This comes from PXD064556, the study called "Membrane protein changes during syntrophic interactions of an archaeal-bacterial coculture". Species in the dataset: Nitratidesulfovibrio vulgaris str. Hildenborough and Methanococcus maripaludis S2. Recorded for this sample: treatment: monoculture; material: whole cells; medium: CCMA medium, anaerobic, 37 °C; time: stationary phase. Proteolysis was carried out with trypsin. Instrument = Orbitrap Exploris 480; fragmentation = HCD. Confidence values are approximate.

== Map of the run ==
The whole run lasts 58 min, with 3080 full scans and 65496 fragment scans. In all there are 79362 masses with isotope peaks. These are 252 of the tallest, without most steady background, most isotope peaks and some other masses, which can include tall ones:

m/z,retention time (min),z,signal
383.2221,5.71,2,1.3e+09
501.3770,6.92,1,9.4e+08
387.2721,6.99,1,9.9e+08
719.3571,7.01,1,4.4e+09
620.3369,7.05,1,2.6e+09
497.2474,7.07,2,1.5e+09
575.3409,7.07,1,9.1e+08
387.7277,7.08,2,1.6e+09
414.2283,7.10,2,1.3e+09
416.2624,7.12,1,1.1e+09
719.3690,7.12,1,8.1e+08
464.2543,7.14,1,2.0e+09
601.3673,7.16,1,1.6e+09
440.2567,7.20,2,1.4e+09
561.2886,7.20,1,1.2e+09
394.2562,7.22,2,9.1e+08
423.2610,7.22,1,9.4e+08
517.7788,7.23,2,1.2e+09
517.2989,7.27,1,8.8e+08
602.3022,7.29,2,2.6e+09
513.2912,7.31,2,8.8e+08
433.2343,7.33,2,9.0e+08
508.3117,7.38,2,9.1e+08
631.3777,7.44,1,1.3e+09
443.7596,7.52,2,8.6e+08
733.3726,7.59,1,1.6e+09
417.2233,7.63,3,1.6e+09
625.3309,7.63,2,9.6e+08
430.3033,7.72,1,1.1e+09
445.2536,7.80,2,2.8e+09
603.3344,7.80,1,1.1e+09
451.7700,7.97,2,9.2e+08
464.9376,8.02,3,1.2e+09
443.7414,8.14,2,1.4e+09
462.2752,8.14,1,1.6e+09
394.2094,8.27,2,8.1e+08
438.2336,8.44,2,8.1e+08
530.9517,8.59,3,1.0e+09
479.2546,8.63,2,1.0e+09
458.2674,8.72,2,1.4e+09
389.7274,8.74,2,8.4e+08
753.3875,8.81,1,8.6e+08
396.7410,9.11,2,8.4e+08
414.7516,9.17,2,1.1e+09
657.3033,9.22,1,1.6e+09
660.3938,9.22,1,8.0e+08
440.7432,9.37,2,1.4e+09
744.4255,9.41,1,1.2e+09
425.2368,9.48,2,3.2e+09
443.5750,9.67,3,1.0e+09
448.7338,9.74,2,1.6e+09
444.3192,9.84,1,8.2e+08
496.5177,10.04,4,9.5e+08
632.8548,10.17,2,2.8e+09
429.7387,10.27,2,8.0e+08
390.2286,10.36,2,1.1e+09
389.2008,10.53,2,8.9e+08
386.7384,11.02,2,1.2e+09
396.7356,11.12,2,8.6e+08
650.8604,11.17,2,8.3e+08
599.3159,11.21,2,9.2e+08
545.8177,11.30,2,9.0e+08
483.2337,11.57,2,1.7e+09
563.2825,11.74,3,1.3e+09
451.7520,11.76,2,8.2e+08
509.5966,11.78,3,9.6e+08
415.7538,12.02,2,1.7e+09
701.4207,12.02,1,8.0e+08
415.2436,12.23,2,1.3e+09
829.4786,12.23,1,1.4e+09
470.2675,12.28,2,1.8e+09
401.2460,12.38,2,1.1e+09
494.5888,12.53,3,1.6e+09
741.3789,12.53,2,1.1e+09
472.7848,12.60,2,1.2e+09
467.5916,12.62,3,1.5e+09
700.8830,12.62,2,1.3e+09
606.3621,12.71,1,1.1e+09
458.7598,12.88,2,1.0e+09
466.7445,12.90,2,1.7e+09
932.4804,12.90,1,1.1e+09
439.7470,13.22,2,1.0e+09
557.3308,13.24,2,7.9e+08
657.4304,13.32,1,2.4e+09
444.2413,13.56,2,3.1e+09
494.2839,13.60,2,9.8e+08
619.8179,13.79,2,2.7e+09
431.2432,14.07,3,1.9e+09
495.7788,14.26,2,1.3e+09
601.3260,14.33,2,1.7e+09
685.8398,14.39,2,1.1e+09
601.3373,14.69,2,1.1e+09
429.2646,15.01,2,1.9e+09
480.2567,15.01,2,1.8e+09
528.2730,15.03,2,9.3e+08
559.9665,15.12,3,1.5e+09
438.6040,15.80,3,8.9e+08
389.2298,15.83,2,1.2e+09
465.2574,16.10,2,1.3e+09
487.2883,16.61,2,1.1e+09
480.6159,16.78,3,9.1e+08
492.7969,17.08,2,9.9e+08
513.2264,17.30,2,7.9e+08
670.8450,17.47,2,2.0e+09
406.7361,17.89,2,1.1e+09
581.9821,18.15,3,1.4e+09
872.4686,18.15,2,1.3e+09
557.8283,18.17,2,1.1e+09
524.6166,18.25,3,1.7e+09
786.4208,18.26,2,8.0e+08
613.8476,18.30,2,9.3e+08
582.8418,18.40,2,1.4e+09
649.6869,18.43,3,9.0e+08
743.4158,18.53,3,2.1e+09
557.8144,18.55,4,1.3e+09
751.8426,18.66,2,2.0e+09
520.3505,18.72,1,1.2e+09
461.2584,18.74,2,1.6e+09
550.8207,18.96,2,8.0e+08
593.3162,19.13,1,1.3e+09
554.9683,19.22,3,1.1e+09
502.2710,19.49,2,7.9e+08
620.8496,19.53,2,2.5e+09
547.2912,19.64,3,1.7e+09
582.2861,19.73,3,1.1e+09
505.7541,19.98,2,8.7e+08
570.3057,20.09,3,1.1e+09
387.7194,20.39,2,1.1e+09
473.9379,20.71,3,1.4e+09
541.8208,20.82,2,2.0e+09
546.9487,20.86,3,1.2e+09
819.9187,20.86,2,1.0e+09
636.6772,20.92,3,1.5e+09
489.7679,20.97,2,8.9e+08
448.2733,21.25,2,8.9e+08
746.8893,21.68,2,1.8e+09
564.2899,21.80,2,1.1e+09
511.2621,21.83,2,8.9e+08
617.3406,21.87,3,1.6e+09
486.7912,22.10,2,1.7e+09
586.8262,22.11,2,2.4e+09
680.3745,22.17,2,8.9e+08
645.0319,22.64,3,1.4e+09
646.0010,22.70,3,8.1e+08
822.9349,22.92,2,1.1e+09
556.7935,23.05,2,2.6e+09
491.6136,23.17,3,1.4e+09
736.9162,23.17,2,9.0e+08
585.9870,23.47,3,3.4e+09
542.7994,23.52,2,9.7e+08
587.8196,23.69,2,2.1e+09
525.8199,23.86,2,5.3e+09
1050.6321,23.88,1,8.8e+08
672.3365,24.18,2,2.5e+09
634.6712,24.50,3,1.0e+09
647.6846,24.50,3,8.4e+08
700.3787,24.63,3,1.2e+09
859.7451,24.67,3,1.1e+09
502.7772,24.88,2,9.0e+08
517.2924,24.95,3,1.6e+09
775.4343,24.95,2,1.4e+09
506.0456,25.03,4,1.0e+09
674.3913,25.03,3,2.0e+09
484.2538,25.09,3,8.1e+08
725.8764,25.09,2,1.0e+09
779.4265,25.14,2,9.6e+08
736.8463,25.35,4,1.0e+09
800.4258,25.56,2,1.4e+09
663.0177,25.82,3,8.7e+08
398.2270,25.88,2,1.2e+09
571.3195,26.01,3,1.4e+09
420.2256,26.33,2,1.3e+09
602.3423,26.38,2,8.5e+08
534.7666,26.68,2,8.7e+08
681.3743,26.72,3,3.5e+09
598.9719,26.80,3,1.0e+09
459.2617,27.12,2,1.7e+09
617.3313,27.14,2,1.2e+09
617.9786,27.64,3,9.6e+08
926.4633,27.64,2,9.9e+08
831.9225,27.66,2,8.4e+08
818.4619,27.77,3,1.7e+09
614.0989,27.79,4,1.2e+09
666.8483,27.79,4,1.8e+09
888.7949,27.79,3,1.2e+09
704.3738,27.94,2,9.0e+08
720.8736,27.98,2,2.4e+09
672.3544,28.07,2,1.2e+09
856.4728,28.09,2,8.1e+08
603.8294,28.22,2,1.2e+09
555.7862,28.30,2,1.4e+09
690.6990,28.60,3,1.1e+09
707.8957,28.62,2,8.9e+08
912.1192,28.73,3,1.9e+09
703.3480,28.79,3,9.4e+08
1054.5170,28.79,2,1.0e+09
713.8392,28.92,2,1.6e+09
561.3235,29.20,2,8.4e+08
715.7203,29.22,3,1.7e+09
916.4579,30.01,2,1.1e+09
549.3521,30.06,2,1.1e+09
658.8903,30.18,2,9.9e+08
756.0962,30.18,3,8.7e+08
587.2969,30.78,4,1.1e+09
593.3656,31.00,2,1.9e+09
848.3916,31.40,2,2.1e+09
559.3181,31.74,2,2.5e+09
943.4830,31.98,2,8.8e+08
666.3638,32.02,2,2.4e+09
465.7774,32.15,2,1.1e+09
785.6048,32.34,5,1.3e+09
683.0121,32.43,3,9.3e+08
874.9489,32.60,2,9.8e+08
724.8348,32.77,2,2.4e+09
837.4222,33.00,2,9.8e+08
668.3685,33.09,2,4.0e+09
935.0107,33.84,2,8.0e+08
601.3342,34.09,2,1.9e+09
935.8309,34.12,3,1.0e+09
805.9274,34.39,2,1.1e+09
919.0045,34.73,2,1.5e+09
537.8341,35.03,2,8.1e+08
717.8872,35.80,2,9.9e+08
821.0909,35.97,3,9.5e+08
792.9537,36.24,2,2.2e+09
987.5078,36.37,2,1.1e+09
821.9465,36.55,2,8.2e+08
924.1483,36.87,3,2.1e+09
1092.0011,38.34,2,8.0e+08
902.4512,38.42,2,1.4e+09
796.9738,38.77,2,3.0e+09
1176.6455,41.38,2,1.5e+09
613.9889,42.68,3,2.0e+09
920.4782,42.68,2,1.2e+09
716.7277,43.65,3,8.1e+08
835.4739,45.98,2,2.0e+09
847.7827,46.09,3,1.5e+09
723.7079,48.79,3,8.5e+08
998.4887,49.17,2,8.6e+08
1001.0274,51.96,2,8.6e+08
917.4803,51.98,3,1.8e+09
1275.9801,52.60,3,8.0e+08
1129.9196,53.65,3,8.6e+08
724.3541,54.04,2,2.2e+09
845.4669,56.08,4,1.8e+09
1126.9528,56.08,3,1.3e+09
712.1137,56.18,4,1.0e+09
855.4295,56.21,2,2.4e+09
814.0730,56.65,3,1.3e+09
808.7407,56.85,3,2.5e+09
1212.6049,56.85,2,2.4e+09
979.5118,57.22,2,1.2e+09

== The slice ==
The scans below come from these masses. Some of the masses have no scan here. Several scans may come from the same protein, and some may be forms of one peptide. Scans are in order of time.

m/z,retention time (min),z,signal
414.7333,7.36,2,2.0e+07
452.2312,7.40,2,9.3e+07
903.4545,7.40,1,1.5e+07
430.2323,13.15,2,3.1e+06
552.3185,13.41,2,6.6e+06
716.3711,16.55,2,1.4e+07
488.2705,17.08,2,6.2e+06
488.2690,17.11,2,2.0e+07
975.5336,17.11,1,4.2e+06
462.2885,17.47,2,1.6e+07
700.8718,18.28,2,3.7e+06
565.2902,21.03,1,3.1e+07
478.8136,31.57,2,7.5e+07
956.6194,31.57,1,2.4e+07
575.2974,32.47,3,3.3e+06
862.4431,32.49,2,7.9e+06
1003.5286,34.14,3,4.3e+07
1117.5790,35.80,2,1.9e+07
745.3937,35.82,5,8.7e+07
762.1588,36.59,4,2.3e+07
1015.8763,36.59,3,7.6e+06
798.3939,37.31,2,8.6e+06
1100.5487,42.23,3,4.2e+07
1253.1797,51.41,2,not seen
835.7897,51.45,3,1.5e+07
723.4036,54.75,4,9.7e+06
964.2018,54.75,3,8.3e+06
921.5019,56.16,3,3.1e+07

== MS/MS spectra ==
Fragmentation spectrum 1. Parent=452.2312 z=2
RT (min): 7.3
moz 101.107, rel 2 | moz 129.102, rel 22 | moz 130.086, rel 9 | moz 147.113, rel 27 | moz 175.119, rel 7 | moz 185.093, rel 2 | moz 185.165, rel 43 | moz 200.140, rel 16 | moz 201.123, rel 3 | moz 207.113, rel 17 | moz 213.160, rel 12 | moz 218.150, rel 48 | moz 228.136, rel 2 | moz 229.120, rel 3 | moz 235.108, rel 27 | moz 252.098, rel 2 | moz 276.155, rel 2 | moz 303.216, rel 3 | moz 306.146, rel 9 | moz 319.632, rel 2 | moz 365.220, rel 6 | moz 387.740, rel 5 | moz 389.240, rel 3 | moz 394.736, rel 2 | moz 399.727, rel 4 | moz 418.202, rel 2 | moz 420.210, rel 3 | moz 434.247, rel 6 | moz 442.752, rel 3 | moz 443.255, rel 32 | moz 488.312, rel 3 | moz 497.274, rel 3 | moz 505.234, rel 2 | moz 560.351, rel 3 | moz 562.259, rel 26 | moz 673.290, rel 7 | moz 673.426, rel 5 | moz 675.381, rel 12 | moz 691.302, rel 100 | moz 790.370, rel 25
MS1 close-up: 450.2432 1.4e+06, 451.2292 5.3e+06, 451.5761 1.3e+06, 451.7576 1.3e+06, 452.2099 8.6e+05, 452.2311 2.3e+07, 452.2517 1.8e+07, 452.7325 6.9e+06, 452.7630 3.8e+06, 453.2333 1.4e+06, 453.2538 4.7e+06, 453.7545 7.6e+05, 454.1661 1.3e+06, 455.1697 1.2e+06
Possible sequences: {"IVEGSNER": 0.99}
Annotation:
175.119 y1
185.165 a2
201.123 int(VE-CO)
213.160 b2
229.120 int(VE)
418.202 y3
505.234 y4
562.259 y5
673.290 y6-H2O
691.302 y6
790.370 y7

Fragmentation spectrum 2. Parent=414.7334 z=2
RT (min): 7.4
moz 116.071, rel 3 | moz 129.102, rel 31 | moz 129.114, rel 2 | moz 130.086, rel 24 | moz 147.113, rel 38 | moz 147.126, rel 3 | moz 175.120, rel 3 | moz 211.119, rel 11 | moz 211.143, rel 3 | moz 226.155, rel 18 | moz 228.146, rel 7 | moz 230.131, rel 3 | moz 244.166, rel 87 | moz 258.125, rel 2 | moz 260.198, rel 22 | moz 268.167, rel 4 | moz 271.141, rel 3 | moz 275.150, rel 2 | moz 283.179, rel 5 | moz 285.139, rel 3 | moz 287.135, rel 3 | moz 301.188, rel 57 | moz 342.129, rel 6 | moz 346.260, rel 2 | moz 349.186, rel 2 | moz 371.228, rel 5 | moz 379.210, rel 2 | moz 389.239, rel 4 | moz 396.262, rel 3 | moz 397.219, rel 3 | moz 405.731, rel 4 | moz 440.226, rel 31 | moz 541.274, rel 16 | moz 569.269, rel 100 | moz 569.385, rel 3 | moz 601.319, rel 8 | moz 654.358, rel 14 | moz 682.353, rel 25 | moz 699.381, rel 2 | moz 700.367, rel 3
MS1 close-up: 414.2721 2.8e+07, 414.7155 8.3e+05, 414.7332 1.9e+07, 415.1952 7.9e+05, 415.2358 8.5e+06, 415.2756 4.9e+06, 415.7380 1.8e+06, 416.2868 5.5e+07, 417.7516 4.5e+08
Possible sequences: {"ARPDEIK": 0.98}
Annotation:
129.102 y1-H2O
129.114 immonium R
130.086 y1-NH3
147.113 y1
211.119 b2-NH3
228.146 b2
260.198 y2
285.139 b5²⁺
342.129 int(PDE)
371.228 y3-H2O
379.210 y6²⁺
389.239 y3
405.731 precursor-H2O²⁺
440.226 b4
541.274 a5
569.269 b5
601.319 y5
654.358 a6
682.353 b6

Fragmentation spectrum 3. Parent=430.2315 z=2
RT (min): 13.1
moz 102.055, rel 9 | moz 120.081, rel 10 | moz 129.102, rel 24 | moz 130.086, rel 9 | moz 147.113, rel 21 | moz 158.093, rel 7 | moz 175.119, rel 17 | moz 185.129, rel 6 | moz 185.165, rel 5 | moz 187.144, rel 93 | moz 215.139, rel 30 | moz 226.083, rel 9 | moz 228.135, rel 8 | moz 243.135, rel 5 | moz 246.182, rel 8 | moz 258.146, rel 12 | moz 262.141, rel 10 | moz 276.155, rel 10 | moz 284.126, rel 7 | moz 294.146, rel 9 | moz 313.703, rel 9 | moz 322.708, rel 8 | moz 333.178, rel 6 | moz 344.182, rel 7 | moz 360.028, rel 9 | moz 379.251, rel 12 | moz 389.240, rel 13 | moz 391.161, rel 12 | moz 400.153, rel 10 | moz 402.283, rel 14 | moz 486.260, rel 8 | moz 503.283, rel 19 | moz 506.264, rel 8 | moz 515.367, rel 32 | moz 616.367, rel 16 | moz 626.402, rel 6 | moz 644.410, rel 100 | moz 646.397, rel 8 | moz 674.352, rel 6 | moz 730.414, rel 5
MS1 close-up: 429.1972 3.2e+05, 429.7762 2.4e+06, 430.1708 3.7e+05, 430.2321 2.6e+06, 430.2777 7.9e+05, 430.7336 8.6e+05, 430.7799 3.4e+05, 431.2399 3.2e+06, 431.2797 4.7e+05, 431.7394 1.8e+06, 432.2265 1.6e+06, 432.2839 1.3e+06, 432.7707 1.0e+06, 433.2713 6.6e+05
Possible sequences: {"ENLNLEK": 0.98}
Annotation:
102.055 a1
129.102 y1-H2O
130.086 y1-NH3
147.113 y1
226.083 b2-H2O
258.146 y2-H2O
276.155 y2
389.240 y3
486.260 y4-NH3
503.283 y4
616.367 y5
730.414 y6

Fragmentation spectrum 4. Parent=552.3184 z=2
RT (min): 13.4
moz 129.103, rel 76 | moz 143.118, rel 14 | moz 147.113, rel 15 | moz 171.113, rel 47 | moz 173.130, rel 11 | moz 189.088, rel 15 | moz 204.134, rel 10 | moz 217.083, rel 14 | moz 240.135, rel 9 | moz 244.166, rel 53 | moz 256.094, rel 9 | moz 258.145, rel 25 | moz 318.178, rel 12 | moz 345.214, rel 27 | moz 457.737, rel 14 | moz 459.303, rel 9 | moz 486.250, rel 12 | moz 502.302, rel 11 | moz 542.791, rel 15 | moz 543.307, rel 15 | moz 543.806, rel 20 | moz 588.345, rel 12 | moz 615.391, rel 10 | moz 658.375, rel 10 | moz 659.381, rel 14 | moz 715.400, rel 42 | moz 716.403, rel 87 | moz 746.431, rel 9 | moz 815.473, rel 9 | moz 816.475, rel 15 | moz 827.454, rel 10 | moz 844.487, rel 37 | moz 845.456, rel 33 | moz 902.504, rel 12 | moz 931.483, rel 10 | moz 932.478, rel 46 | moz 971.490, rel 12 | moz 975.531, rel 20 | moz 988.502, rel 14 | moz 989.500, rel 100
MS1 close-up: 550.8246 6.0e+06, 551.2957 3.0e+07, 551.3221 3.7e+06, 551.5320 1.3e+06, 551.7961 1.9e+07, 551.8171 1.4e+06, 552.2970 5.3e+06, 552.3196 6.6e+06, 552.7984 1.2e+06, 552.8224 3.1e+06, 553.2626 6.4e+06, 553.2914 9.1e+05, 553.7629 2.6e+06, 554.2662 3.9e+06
Possible sequences: {"KMTQLALNGK": 0.99}
Annotation:
129.103 y1-H2O
147.113 y1
204.134 y2
318.178 y3
502.302 y5
543.307 precursor-H2O²⁺
543.806 precursor-NH3²⁺
844.487 y8
975.531 y9
Apparently also in the isolation window: LGSEGAEITPK [z=2] - b2 171.113, y2 244.166, b3 258.145, y3 345.214, y6 658.375, y7 715.400, y10 988.502

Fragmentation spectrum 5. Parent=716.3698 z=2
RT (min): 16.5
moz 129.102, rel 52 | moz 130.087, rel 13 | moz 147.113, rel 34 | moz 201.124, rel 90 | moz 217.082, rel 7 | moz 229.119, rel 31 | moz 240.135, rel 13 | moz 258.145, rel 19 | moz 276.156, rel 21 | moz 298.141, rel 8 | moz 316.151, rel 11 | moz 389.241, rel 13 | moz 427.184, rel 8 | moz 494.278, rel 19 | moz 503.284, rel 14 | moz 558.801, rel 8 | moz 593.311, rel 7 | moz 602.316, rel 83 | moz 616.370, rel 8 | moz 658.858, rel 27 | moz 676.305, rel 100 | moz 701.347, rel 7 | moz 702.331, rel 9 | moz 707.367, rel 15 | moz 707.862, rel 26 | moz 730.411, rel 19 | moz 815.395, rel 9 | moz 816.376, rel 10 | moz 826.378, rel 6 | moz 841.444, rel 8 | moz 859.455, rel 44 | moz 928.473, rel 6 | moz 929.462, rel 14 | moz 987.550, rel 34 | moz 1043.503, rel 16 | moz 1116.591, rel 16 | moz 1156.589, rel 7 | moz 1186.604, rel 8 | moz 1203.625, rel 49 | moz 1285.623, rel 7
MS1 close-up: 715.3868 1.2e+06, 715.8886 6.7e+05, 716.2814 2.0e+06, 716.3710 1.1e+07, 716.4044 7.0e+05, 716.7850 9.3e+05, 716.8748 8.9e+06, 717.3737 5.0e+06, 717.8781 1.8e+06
Against scan 3, this peptide measures about 572.28 Da heavier. Shared peaks include scan 3's y1, y2, y3, y4, y5 and y6.
Possible sequences: {"DISEKENLNLEK": 0.99}
Annotation:
129.102 y1-H2O
130.087 y1-NH3
147.113 y1
201.124 a2
217.082 int(SE)
229.119 b2
258.145 y2-H2O
276.156 y2
298.141 b3-H2O
316.151 b3
389.241 y3
427.184 b4-H2O
494.278 y8²⁺
503.284 y4
558.801 y9²⁺
593.311 y10-H2O²⁺
602.316 y10²⁺
616.370 y5
658.858 y11²⁺
702.331 b6
707.367 precursor-H2O²⁺
707.862 precursor-NH3²⁺
730.411 y6
816.376 b7
841.444 y7-H2O
859.455 y7
929.462 b8
987.550 y8
1043.503 b9
1116.591 y9
1156.589 b10
1186.604 y10-NH3
1203.625 y10
1285.623 b11

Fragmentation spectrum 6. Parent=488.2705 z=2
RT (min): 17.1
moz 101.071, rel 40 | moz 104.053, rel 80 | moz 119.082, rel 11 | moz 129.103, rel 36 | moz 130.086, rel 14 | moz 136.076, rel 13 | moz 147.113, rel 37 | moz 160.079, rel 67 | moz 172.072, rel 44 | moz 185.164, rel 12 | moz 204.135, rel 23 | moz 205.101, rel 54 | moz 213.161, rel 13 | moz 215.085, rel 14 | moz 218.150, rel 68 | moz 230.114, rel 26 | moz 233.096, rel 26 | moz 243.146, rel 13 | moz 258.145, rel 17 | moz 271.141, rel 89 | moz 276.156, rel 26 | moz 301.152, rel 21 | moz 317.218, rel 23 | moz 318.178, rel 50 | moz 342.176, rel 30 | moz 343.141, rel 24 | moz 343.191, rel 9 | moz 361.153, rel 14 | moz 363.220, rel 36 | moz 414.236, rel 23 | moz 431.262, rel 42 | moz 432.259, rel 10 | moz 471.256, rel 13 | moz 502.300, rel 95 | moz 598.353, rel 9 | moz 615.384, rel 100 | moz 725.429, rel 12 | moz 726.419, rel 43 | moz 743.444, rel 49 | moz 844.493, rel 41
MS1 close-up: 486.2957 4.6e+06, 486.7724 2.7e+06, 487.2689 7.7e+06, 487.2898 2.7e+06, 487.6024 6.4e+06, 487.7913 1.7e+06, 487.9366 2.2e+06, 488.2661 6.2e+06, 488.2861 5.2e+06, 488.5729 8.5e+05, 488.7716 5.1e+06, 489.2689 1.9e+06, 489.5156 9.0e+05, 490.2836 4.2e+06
Against scan 4, the neutral mass is about 128.10 Da lighter. Shared peaks include that scan's y1, y2, y3, y5 and y8.
Possible sequences: {"MTQLALNGK": 0.99}
Annotation:
101.071 immonium Q
104.053 immonium M
129.103 y1-H2O
130.086 y1-NH3
147.113 y1
172.072 int(NG)
204.135 y2
205.101 a2
215.085 b2-H2O
230.114 int(TQ)
233.096 b2
301.152 y3-NH3
318.178 y3
343.141 b3-H2O
361.153 b3
414.236 y4-NH3
431.262 y4
502.300 y5
598.353 y6-NH3
615.384 y6
726.419 y7-NH3
743.444 y7
844.493 y8

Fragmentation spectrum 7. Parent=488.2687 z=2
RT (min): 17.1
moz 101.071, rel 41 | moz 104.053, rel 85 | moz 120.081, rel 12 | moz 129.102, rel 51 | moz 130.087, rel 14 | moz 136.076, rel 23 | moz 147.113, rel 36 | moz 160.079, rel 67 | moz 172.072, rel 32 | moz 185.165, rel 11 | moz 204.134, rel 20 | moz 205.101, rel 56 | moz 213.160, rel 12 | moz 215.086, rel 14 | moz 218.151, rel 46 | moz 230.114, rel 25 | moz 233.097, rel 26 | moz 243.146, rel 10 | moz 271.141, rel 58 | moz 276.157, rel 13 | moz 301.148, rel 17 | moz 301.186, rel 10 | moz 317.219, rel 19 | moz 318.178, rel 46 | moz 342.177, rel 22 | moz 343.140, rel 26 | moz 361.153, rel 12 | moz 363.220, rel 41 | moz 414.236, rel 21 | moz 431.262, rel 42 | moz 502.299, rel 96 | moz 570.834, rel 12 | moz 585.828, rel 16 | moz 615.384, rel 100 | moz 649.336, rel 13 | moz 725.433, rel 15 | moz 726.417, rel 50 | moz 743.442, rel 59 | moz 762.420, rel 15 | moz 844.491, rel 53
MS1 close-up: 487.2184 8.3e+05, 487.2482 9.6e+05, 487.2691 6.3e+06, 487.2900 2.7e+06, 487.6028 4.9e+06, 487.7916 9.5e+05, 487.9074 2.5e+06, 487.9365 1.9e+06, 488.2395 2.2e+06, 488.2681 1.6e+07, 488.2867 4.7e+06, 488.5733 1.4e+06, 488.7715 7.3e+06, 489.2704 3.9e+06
The same precursor as scan 6 and at about the same time. Recurring here: scan 6's y1, y2, y3, y4, y5, y6, y7 and y8.
Possible sequences: {"MTQLALNGK": 0.99}
Annotation:
101.071 immonium Q
104.053 immonium M
129.102 y1-H2O
130.087 y1-NH3
147.113 y1
172.072 int(NG)
204.134 y2
205.101 a2
215.086 b2-H2O
230.114 int(TQ)
233.097 b2
301.148 y3-NH3
318.178 y3
343.140 b3-H2O
361.153 b3
414.236 y4-NH3
431.262 y4
502.299 y5
615.384 y6
726.417 y7-NH3
743.442 y7
844.491 y8

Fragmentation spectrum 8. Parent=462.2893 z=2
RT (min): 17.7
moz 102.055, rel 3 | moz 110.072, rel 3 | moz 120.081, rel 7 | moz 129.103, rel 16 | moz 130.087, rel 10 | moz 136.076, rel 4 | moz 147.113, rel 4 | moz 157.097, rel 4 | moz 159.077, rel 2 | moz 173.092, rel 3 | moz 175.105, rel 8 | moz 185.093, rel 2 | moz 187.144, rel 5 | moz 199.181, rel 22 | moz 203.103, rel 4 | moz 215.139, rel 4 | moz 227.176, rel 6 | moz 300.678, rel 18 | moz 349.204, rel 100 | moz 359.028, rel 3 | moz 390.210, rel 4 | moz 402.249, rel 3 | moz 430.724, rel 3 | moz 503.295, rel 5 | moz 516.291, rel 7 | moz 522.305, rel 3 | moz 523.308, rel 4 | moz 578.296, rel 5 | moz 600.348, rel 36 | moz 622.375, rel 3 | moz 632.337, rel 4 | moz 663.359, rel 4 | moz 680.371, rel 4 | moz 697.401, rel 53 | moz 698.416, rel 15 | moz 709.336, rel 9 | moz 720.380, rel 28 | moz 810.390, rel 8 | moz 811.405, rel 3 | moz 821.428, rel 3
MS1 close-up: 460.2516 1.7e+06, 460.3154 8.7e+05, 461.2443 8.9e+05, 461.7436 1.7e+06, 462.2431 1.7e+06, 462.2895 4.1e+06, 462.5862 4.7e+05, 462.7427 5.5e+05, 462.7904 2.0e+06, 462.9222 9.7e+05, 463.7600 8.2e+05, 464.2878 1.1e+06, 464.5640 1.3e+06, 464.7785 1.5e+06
Possible sequences: {"IIPPIQSR": 0.80}
Annotation:
199.181 a2
227.176 b2
300.678 y5²⁺
349.204 y6²⁺
390.210 y3
503.295 y4
600.348 y5
680.371 y6-NH3
697.401 y6

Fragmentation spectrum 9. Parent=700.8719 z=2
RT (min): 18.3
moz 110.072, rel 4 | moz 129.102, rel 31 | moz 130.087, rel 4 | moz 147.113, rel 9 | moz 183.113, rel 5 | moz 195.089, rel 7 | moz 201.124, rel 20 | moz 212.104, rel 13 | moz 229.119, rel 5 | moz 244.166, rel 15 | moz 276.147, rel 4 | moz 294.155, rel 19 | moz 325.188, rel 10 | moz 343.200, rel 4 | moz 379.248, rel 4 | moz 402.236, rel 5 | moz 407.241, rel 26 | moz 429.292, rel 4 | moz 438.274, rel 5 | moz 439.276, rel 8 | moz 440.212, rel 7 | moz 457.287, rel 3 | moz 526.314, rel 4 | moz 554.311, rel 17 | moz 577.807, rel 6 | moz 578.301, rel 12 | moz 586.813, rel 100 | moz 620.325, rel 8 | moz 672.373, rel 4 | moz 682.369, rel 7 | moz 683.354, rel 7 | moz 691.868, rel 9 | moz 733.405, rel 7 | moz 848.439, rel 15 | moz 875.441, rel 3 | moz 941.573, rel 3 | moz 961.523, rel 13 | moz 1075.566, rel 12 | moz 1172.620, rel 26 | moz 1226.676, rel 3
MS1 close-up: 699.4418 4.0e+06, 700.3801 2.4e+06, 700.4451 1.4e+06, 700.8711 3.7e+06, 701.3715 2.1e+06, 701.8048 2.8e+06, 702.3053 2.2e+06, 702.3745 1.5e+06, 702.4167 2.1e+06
Possible sequences: {"EVPNLDISEKEK": 0.99}
Annotation:
129.102 y1-H2O
130.087 y1-NH3
147.113 y1
201.124 a2
212.104 int(PN)
229.119 b2
325.188 int(PNL)
440.212 b4
577.807 y10-H2O²⁺
578.301 y10-NH3²⁺
586.813 y10²⁺
620.325 y5
691.868 precursor-H2O²⁺
733.405 y6
848.439 y7
961.523 y8
1075.566 y9
1172.620 y10

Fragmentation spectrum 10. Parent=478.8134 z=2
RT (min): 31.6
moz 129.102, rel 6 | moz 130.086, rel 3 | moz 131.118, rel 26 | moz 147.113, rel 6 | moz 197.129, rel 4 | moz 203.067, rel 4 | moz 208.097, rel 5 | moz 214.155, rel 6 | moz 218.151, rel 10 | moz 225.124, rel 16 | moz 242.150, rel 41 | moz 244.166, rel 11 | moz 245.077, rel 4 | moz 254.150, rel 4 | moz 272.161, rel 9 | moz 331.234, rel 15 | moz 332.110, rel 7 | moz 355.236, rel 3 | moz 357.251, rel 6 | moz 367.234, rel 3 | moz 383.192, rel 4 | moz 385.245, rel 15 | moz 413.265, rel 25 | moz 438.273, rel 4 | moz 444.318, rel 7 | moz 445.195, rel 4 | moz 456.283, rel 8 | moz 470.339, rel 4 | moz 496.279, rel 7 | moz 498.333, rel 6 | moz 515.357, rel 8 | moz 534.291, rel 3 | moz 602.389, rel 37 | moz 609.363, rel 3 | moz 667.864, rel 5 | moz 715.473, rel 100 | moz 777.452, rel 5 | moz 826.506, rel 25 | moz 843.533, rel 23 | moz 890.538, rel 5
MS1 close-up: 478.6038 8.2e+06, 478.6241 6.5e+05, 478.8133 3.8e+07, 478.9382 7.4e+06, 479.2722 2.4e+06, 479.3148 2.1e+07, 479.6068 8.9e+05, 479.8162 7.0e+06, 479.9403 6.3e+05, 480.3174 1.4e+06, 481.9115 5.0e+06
Possible sequences: {"IQLSALLAK": 0.99}
Annotation:
129.102 y1-H2O
130.086 y1-NH3
147.113 y1
214.155 a2
218.151 y2
225.124 b2-NH3
242.150 b2
254.150 int(LSA-H2O)
272.161 int(LSA)
331.234 y3
355.236 b3
385.245 int(LSAL)
413.265 y8-H2O²⁺
444.318 y4
496.279 b5-NH3
498.333 y5-NH3
515.357 y5
602.389 y6
609.363 b6-NH3
715.473 y7
826.506 y8-NH3
843.533 y8

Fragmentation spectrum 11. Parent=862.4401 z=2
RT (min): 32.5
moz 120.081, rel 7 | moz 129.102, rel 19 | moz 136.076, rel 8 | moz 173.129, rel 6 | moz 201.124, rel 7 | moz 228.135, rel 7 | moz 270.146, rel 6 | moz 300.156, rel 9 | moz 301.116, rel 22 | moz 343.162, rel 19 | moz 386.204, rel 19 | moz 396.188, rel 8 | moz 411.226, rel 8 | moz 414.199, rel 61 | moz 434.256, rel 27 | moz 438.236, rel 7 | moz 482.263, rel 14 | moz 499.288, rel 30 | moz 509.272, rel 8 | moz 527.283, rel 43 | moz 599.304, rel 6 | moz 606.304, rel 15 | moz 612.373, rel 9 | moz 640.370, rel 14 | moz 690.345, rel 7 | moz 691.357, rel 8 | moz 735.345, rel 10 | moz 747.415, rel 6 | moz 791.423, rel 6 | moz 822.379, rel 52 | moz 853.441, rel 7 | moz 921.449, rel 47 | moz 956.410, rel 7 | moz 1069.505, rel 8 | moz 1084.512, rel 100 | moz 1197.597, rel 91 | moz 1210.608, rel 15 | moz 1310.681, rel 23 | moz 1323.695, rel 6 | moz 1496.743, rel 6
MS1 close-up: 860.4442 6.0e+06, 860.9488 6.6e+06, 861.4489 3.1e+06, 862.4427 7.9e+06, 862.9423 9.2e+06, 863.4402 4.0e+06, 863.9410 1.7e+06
Possible sequences: {"GGIDAIIYVSEGDMRK": 0.99}
Annotation:
129.102 y1-H2O
136.076 immonium Y
228.135 b3
300.156 int(IDA)
343.162 b4
386.204 a5
396.188 b5-H2O
414.199 b5
434.256 y3
499.288 a6
509.272 b6-H2O
527.283 b6
599.304 y10²⁺
606.304 y5
612.373 a7
640.370 b7
691.357 y12²⁺
735.345 y6
822.379 y7
853.441 precursor-H2O²⁺
921.449 y8
1084.512 y9
1197.597 y10
1310.681 y11
1496.743 y13

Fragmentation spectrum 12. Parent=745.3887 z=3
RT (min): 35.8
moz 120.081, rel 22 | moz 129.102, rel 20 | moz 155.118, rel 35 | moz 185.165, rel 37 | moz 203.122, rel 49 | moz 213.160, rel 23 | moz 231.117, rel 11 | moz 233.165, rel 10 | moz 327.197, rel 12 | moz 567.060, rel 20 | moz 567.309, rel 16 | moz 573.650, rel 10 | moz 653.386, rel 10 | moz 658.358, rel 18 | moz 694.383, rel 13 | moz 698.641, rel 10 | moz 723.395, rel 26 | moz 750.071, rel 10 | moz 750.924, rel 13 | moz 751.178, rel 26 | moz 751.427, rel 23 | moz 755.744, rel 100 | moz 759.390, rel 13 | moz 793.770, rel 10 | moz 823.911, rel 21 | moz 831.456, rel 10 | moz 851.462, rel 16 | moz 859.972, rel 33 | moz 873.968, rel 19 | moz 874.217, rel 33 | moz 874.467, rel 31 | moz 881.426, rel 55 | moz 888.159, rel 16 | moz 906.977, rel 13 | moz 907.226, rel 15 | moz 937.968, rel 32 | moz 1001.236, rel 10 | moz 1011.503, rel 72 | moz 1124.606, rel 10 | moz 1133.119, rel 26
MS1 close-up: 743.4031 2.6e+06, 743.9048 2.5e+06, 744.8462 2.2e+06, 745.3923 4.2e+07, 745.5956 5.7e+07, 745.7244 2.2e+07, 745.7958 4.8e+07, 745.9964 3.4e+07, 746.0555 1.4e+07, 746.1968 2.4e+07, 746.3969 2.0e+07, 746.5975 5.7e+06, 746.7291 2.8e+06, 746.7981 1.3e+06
Possible sequences: {"VIFLDESDALTSDAQNALRR": 0.90}
Annotation:
120.081 immonium F
185.165 a2
213.160 b2
658.358 y12²⁺
759.390 y14²⁺
823.911 y15²⁺
881.426 y16²⁺
937.968 y17²⁺
1011.503 y18²⁺

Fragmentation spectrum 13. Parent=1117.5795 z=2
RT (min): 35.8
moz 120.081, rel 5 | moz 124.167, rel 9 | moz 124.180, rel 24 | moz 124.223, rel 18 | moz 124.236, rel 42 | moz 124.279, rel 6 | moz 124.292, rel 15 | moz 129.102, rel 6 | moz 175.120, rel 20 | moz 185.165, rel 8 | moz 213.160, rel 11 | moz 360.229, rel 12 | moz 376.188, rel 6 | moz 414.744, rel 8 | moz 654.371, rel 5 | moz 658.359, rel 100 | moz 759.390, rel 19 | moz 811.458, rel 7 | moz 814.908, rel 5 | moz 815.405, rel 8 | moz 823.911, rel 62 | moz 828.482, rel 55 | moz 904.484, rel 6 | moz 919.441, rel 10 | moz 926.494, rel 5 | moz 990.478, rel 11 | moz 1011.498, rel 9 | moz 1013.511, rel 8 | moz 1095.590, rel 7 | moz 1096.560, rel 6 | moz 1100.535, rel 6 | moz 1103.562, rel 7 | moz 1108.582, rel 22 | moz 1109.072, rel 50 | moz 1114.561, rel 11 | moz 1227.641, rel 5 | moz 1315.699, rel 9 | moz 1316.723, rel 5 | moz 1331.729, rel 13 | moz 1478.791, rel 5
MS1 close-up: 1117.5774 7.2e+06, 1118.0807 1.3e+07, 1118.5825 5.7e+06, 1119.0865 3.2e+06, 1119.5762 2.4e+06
Same neutral mass as scan 12, at another charge and at about the same time. Shared peaks include that scan's b2, y12²⁺, y14²⁺, y15²⁺ and y18²⁺.
Possible sequences: {"VIFLDESDALTSDAQNALRR": 0.90}
Annotation:
120.081 immonium F
175.120 y1
185.165 a2
213.160 b2
360.229 b3
376.188 int(FLD)
658.359 y12²⁺
759.390 y14²⁺
811.458 y7-NH3
814.908 y15-H2O²⁺
815.405 y15-H2O²⁺ M+1
823.911 y15²⁺
828.482 y7
919.441 b8
990.478 b9
1011.498 y18²⁺
1013.511 y9-NH3
1103.562 b10
1109.072 precursor-NH3²⁺
1114.561 y10-NH3
1227.641 y11-NH3
1315.699 y12

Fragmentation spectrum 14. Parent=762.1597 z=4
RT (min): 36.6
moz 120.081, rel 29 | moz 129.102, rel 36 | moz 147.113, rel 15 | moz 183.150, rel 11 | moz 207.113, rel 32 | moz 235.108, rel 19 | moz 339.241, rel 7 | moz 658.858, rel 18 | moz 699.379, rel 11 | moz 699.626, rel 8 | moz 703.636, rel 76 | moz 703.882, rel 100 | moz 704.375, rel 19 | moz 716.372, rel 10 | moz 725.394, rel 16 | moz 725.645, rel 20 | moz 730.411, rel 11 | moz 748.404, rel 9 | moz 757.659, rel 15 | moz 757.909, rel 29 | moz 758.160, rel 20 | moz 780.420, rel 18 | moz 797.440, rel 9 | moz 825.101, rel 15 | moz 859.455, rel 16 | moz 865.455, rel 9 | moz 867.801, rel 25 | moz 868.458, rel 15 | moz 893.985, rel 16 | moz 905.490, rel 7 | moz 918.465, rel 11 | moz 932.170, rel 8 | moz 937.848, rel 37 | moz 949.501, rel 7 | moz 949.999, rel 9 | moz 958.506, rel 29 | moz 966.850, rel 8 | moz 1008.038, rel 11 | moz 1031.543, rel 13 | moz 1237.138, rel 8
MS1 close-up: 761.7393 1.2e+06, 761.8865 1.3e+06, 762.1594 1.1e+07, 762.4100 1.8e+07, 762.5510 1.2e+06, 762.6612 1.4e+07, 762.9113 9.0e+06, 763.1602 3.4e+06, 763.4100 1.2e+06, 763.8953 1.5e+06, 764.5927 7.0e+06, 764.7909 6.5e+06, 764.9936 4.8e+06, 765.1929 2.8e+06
Against scan 5, the neutral mass is about 1613.88 Da heavier. The peaks in common include that scan's y1, y6, y7 and y11²⁺.
Possible sequences: {"FSPLKTEDLVENLKDISEKENLNLEK": 0.99}
Annotation:
120.081 immonium F
129.102 y1-H2O
147.113 y1
207.113 a2
235.108 b2
339.241 int(PLK)
658.858 y11²⁺
703.636 y24⁴⁺
703.882 y24⁴⁺ M+1
716.372 y12²⁺
725.394 y25⁴⁺
725.645 y25⁴⁺ M+1
730.411 y6
748.404 y19³⁺
757.659 precursor-H2O⁴⁺
757.909 precursor-H2O⁴⁺ M+1
758.160 precursor-H2O⁴⁺ M+2
780.420 y13²⁺
825.101 y21³⁺
859.455 y7
865.455 b15²⁺
867.801 y22³⁺
893.985 y15²⁺
905.490 y23³⁺
918.465 b8
937.848 y24³⁺
949.501 y16-H2O²⁺
949.999 y16-NH3²⁺
958.506 y16²⁺
966.850 y25³⁺
1008.038 y17²⁺
1031.543 b9
1237.138 y21²⁺

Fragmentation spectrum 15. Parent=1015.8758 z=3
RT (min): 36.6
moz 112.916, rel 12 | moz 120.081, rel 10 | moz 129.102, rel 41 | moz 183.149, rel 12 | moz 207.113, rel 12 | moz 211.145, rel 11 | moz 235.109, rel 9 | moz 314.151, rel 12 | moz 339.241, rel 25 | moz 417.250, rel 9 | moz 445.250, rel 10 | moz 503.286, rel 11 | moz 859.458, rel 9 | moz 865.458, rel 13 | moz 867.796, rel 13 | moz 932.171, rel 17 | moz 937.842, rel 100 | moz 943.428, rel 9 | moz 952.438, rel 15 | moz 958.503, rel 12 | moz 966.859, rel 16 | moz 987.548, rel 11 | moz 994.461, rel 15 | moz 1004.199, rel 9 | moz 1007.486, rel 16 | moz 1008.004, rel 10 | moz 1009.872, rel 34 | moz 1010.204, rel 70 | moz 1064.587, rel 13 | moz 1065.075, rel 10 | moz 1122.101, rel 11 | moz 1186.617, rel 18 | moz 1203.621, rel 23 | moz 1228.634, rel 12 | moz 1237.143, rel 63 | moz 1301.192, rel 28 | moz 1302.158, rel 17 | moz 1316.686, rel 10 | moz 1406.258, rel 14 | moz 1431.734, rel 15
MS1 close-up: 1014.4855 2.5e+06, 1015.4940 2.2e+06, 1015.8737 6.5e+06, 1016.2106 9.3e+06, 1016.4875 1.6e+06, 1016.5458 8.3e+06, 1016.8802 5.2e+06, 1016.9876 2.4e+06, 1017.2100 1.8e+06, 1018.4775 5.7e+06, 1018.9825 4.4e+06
Same neutral mass as scan 14, at another charge and at about the same time. Shared peaks include that scan's b2, b15²⁺, y7, y16²⁺, y21²⁺, y24³⁺ and y25³⁺.
Possible sequences: {"FSPLKTEDLVENLKDISEKENLNLEK": 0.99}
Annotation:
120.081 immonium F
129.102 y1-H2O
183.149 int(PL-CO)
207.113 a2
211.145 int(PL)
235.109 b2
314.151 b3-H2O
339.241 int(PLK)
417.250 a4
445.250 b4
503.286 y4
859.458 y7
865.458 b15²⁺
937.842 y24³⁺
958.503 y16²⁺
966.859 y25³⁺
987.548 y8
1009.872 precursor-H2O³⁺
1010.204 precursor-NH3³⁺
1064.587 y18²⁺
1122.101 y19²⁺
1186.617 y20²⁺
1203.621 y10
1228.634 y21-NH3²⁺
1237.143 y21²⁺
1301.192 y22²⁺
1406.258 y24²⁺
1431.734 y12

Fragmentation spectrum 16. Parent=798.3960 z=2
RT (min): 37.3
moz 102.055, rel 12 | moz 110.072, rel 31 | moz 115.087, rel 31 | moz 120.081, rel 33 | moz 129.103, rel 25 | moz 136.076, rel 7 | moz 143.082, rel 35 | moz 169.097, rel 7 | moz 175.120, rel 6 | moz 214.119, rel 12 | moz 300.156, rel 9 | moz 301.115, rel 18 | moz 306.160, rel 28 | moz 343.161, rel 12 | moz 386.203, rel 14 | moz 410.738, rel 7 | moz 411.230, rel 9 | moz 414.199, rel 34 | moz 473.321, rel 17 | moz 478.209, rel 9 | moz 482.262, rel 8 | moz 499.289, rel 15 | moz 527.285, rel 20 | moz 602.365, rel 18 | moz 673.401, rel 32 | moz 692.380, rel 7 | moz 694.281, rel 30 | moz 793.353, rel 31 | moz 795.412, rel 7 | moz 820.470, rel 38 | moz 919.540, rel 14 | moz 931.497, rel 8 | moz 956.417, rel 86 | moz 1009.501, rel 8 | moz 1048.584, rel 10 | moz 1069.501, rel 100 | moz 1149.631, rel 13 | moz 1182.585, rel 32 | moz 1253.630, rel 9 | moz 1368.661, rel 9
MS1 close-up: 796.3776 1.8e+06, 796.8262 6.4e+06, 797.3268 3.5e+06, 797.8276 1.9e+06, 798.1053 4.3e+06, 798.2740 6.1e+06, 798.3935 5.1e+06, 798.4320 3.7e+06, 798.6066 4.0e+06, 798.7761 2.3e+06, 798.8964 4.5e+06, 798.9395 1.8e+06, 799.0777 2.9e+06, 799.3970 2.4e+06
Against scan 11, the neutral mass is about 128.09 Da lighter. The peaks in common include that scan's b4, b5 and b6. Moved by the same mass: that scan's y3 to 306.160 (y2 here), y5 to 478.209 (y4 here), y7 to 694.281 (y6 here), y8 to 793.353 (y7 here), y9 to 956.417 (y8 here).
Possible sequences: {"GGIDAIIYVSEGDMR": 0.99}
Annotation:
102.055 immonium E
136.076 immonium Y
175.120 y1
300.156 int(IDA)
306.160 y2
343.161 b4
386.203 a5
414.199 b5
478.209 y4
499.289 a6
527.285 b6
694.281 y6
793.353 y7
956.417 y8
1069.501 y9
1182.585 y10
1253.630 y11
1368.661 y12

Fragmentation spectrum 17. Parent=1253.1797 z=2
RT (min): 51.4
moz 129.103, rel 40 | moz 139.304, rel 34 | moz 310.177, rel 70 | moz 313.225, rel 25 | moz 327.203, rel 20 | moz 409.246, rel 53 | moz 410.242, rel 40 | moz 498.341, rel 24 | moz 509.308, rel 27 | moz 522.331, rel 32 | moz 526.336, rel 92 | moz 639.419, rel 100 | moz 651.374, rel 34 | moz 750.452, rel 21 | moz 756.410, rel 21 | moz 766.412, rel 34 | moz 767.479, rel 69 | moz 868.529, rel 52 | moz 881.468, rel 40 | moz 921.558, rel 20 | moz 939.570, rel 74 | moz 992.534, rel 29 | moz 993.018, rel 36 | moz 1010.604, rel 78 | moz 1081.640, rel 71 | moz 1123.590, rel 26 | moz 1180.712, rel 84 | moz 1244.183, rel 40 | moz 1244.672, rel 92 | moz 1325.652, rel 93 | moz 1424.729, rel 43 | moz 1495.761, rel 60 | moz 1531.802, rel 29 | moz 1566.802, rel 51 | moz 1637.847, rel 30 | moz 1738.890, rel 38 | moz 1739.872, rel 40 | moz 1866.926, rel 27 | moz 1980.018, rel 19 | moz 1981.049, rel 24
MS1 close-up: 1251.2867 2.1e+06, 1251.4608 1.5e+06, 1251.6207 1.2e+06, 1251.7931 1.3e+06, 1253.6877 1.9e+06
Possible sequences: {"KAINVLQTAAAVSDEITEEIVYK": 0.99}
Annotation:
129.103 y1-H2O
310.177 y2
313.225 b3
327.203 int(INV)
409.246 y3
410.242 b4-NH3
498.341 a5
509.308 b5-NH3
522.331 y4
526.336 b5
639.419 b6
651.374 y5
750.452 b7-NH3
756.410 b15²⁺
767.479 b7
868.529 b8
881.468 y7
921.558 b9-H2O
939.570 b9
992.534 b19²⁺
1010.604 b10
1081.640 b11
1123.590 y9
1180.712 b12
1244.183 precursor-H2O²⁺
1244.672 precursor-NH3²⁺
1325.652 y11
1424.729 y12
1495.761 y13
1566.802 y14
1637.847 y15
1738.890 y16
1866.926 y17
1980.018 y18

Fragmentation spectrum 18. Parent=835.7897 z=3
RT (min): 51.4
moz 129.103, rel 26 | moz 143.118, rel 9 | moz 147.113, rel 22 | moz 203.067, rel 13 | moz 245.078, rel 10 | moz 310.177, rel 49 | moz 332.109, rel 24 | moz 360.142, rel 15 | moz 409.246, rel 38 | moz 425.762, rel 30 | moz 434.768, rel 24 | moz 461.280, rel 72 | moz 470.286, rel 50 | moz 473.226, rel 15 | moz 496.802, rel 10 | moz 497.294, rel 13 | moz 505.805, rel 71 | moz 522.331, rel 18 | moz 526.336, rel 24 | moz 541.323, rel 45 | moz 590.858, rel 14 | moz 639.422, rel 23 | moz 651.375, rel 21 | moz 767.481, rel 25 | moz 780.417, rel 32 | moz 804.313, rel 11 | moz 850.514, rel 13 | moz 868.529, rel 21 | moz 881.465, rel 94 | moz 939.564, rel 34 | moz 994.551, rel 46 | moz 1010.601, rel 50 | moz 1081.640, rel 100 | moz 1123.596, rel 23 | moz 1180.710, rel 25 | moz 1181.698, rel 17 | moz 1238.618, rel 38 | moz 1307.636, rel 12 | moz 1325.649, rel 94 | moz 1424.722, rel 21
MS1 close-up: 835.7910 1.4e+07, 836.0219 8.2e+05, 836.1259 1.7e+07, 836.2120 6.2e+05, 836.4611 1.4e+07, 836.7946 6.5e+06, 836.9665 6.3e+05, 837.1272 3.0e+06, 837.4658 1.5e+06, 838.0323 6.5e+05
The same neutral mass as scan 17, in a different charge state and at about the same time. The peaks in common include scan 17's y2, y3, y4, y5, y7, y9, y11 and y12.
Possible sequences: {"KAINVLQTAAAVSDEITEEIVYK": 0.99}
Annotation:
129.103 y1-H2O
147.113 y1
203.067 int(SD)
245.078 int(DE)
310.177 y2
332.109 int(SDE)
360.142 int(TEE)
409.246 y3
425.762 b8-H2O²⁺
434.768 b8²⁺
461.280 b9-H2O²⁺
470.286 b9²⁺
473.226 int(EITE)
496.802 b10-H2O²⁺
497.294 b10-NH3²⁺
505.805 b10²⁺
522.331 y4
526.336 b5
541.323 b11²⁺
590.858 b12²⁺
639.422 b6
651.375 y5
767.481 b7
780.417 y6
850.514 b8-H2O
868.529 b8
881.465 y7
939.564 b9
994.551 y8
1010.601 b10
1081.640 b11
1123.596 y9
1180.710 b12
1238.618 y10
1307.636 y11-H2O
1325.649 y11
1424.722 y12

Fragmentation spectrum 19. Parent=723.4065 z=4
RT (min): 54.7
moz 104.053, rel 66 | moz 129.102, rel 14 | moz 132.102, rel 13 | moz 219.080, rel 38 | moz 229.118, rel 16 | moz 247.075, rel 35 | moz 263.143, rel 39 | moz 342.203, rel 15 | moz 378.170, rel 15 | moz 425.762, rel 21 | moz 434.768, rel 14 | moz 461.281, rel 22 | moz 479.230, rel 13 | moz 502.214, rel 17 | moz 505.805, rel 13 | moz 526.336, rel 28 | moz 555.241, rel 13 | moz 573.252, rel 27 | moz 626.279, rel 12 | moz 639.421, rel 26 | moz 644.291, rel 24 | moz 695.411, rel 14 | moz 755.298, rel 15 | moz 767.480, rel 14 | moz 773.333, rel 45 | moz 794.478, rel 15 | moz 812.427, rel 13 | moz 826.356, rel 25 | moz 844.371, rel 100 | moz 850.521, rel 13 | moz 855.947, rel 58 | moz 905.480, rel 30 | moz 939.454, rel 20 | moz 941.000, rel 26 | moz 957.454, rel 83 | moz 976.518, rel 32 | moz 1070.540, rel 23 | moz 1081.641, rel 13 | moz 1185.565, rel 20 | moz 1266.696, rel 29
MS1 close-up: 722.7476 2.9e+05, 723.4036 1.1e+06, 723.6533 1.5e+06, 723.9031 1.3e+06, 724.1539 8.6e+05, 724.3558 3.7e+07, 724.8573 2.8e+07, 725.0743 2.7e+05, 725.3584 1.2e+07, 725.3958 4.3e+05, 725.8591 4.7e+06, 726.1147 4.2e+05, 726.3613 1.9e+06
Compared with scan 18, the neutral mass is about 385.25 Da heavier. Shared peaks include that scan's b5, b6, b7, b8²⁺, b10²⁺ and b11. Shifted by that mass: that scan's y2 to 695.411 (y6 here), y3 to 794.478 (y7 here), y7 to 1266.696 (y11 here).
Possible sequences: {"KAINVLQTAAAVSDEITEEIVYKVASK": 0.90}
Annotation:
129.102 y1-H2O
342.203 int(EIV)
425.762 b8-H2O²⁺
434.768 b8²⁺
461.281 b9-H2O²⁺
505.805 b10²⁺
526.336 b5
639.421 b6
695.411 y6
767.480 b7
794.478 y7
812.427 y14²⁺
850.521 b8-H2O
855.947 y15²⁺
905.480 y16²⁺
941.000 y17²⁺
976.518 y18²⁺
1081.641 b11
1266.696 y11
Apparently also in the isolation window: AATEEAAEALIDML [z=2] - y1 132.102, y2 263.143, y3 378.170, b5 502.214, b6 573.252, b7 644.291, b8 773.333, b9 844.371, b10 957.454, b11 1070.540, b12 1185.565

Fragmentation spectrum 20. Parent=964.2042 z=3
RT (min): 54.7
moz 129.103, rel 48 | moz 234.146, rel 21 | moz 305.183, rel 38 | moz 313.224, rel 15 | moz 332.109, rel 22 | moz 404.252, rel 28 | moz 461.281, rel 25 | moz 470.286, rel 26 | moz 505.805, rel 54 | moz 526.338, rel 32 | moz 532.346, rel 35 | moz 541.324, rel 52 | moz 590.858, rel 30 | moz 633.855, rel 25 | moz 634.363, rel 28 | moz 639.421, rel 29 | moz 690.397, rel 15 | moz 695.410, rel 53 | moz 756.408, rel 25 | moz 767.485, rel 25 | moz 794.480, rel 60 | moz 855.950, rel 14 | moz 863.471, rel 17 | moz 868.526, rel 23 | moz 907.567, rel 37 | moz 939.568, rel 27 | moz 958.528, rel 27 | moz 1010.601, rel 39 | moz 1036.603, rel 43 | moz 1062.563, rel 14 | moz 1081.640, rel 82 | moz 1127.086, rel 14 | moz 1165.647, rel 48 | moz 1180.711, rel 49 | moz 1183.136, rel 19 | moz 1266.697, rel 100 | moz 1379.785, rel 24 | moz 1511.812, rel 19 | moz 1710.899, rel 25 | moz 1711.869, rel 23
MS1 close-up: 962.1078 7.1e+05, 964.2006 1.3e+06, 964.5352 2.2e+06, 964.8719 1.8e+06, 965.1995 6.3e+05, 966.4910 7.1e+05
The same neutral mass as scan 19, at another charge and at about the same time. The peaks in common include that scan's b6, b7, b10²⁺, b11, y6, y7, y11 and y15²⁺.
Possible sequences: {"KAINVLQTAAAVSDEITEEIVYKVASK": 0.99}
Annotation:
129.103 y1-H2O
234.146 y2
305.183 y3
313.224 b3
332.109 int(SDE)
404.252 y4
461.281 b9-H2O²⁺
470.286 b9²⁺
505.805 b10²⁺
526.338 b5
532.346 y5
541.324 b11²⁺
590.858 b12²⁺
633.855 y11²⁺
639.421 b6
690.397 y12²⁺
695.410 y6
756.408 b15²⁺
767.485 b7
794.480 y7
855.950 y15²⁺
863.471 b17²⁺
868.526 b8
907.567 y8
939.568 b9
958.528 precursor-NH3³⁺
1010.601 b10
1036.603 y9
1062.563 y20²⁺
1081.640 b11
1165.647 y10
1180.711 b12
1183.136 y22²⁺
1266.697 y11
1379.785 y12
1511.812 b15
1710.899 y15

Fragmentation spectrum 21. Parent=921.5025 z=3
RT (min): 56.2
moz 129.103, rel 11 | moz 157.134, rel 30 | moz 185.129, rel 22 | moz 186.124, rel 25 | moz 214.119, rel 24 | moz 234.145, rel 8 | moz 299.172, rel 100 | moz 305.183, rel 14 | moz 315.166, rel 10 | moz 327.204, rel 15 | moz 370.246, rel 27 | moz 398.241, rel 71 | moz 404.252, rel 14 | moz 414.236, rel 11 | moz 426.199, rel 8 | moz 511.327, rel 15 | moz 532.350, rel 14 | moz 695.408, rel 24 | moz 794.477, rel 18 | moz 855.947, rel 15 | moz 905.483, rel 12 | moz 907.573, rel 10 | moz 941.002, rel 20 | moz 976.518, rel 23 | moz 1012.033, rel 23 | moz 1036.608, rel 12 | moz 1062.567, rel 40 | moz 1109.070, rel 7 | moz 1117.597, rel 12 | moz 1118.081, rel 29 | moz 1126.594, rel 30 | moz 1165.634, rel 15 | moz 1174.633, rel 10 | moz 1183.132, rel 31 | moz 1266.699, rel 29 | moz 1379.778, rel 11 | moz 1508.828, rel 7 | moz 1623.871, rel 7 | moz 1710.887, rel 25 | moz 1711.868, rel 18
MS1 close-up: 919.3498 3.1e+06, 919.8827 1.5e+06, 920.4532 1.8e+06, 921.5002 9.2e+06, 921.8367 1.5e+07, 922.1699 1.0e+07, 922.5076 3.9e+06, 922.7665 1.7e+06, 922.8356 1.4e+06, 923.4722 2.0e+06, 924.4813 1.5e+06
Relative to scan 20, the neutral mass is about 128.11 Da lighter. Shared peaks include scan 20's y8, y9, y11, y12, y15, y15²⁺, y20²⁺ and y22²⁺. Moved by the same mass: that scan's b5 to 398.241 (b4 here), b6 to 511.327 (b5 here).
Possible sequences: {"AINVLQTAAAVSDEITEEIVYKVASK": 0.99}
Annotation:
129.103 y1-H2O
157.134 a2
185.129 b2
186.124 int(NV-CO)
214.119 int(NV)
234.145 y2
299.172 b3
305.183 y3
315.166 int(TAAA)
327.204 int(INV)
370.246 a4
398.241 b4
404.252 y4
414.236 int(LQTA)
511.327 b5
532.350 y5
695.408 y6
794.477 y7
855.947 y15²⁺
905.483 y16²⁺
907.573 y8
941.002 y17²⁺
976.518 y18²⁺
1012.033 y19²⁺
1036.608 y9
1062.567 y20²⁺
1117.597 y21-H2O²⁺
1118.081 y21-NH3²⁺
1126.594 y21²⁺
1174.633 y22-NH3²⁺
1183.132 y22²⁺
1266.699 y11
1379.778 y12
1508.828 y13
1623.871 y14
1710.887 y15

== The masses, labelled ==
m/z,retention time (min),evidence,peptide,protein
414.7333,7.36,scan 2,ARPDEIK,rfcS
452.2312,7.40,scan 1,IVEGSNER,rfcS
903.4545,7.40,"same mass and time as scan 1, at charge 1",IVEGSNER,rfcS
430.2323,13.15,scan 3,ENLNLEK,rfcS
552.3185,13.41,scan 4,KMTQLALNGK,rfcS
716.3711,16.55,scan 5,DISEKENLNLEK,rfcS
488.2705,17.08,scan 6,MTQLALNGK,rfcS
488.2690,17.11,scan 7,MTQLALNGK,rfcS
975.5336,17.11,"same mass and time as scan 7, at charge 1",MTQLALNGK,rfcS
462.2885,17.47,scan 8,IIPPIQSR (uncertain),"rfcS, if the peptide is right"
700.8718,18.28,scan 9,EVPNLDISEKEK,rfcS
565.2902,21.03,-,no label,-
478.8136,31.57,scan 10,IQLSALLAK,rfcS
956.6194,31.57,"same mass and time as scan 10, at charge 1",IQLSALLAK,rfcS
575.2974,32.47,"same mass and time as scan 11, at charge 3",GGIDAIIYVSEGDMRK,rfcS
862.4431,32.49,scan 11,GGIDAIIYVSEGDMRK,rfcS
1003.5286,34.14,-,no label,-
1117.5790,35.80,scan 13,VIFLDESDALTSDAQNALRR,rfcS
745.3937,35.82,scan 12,VIFLDESDALTSDAQNALRR,rfcS
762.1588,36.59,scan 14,FSPLKTEDLVENLKDISEKENLNLEK,rfcS
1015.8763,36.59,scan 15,FSPLKTEDLVENLKDISEKENLNLEK,rfcS
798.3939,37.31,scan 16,GGIDAIIYVSEGDMR,rfcS
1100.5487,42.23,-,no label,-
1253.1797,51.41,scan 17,KAINVLQTAAAVSDEITEEIVYK,rfcS
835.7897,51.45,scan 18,KAINVLQTAAAVSDEITEEIVYK,rfcS
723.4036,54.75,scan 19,KAINVLQTAAAVSDEITEEIVYKVASK,rfcS
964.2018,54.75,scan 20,KAINVLQTAAAVSDEITEEIVYKVASK,rfcS
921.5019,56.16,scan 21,AINVLQTAAAVSDEITEEIVYKVASK,rfcS

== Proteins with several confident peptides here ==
- Scans 1, 2, 3, 4, 5, 6, 7, 9, 10, 11, 12, 13, 14, 15, 16, 17, 18, 19, 20 and 21: 15 peptides of Replication factor C small subunit (rfcS, Q6M044). These scans cover residues 103-122, 156-240, 269-280 and 294-310 of its 315 residues. Scan 8 may belong here too.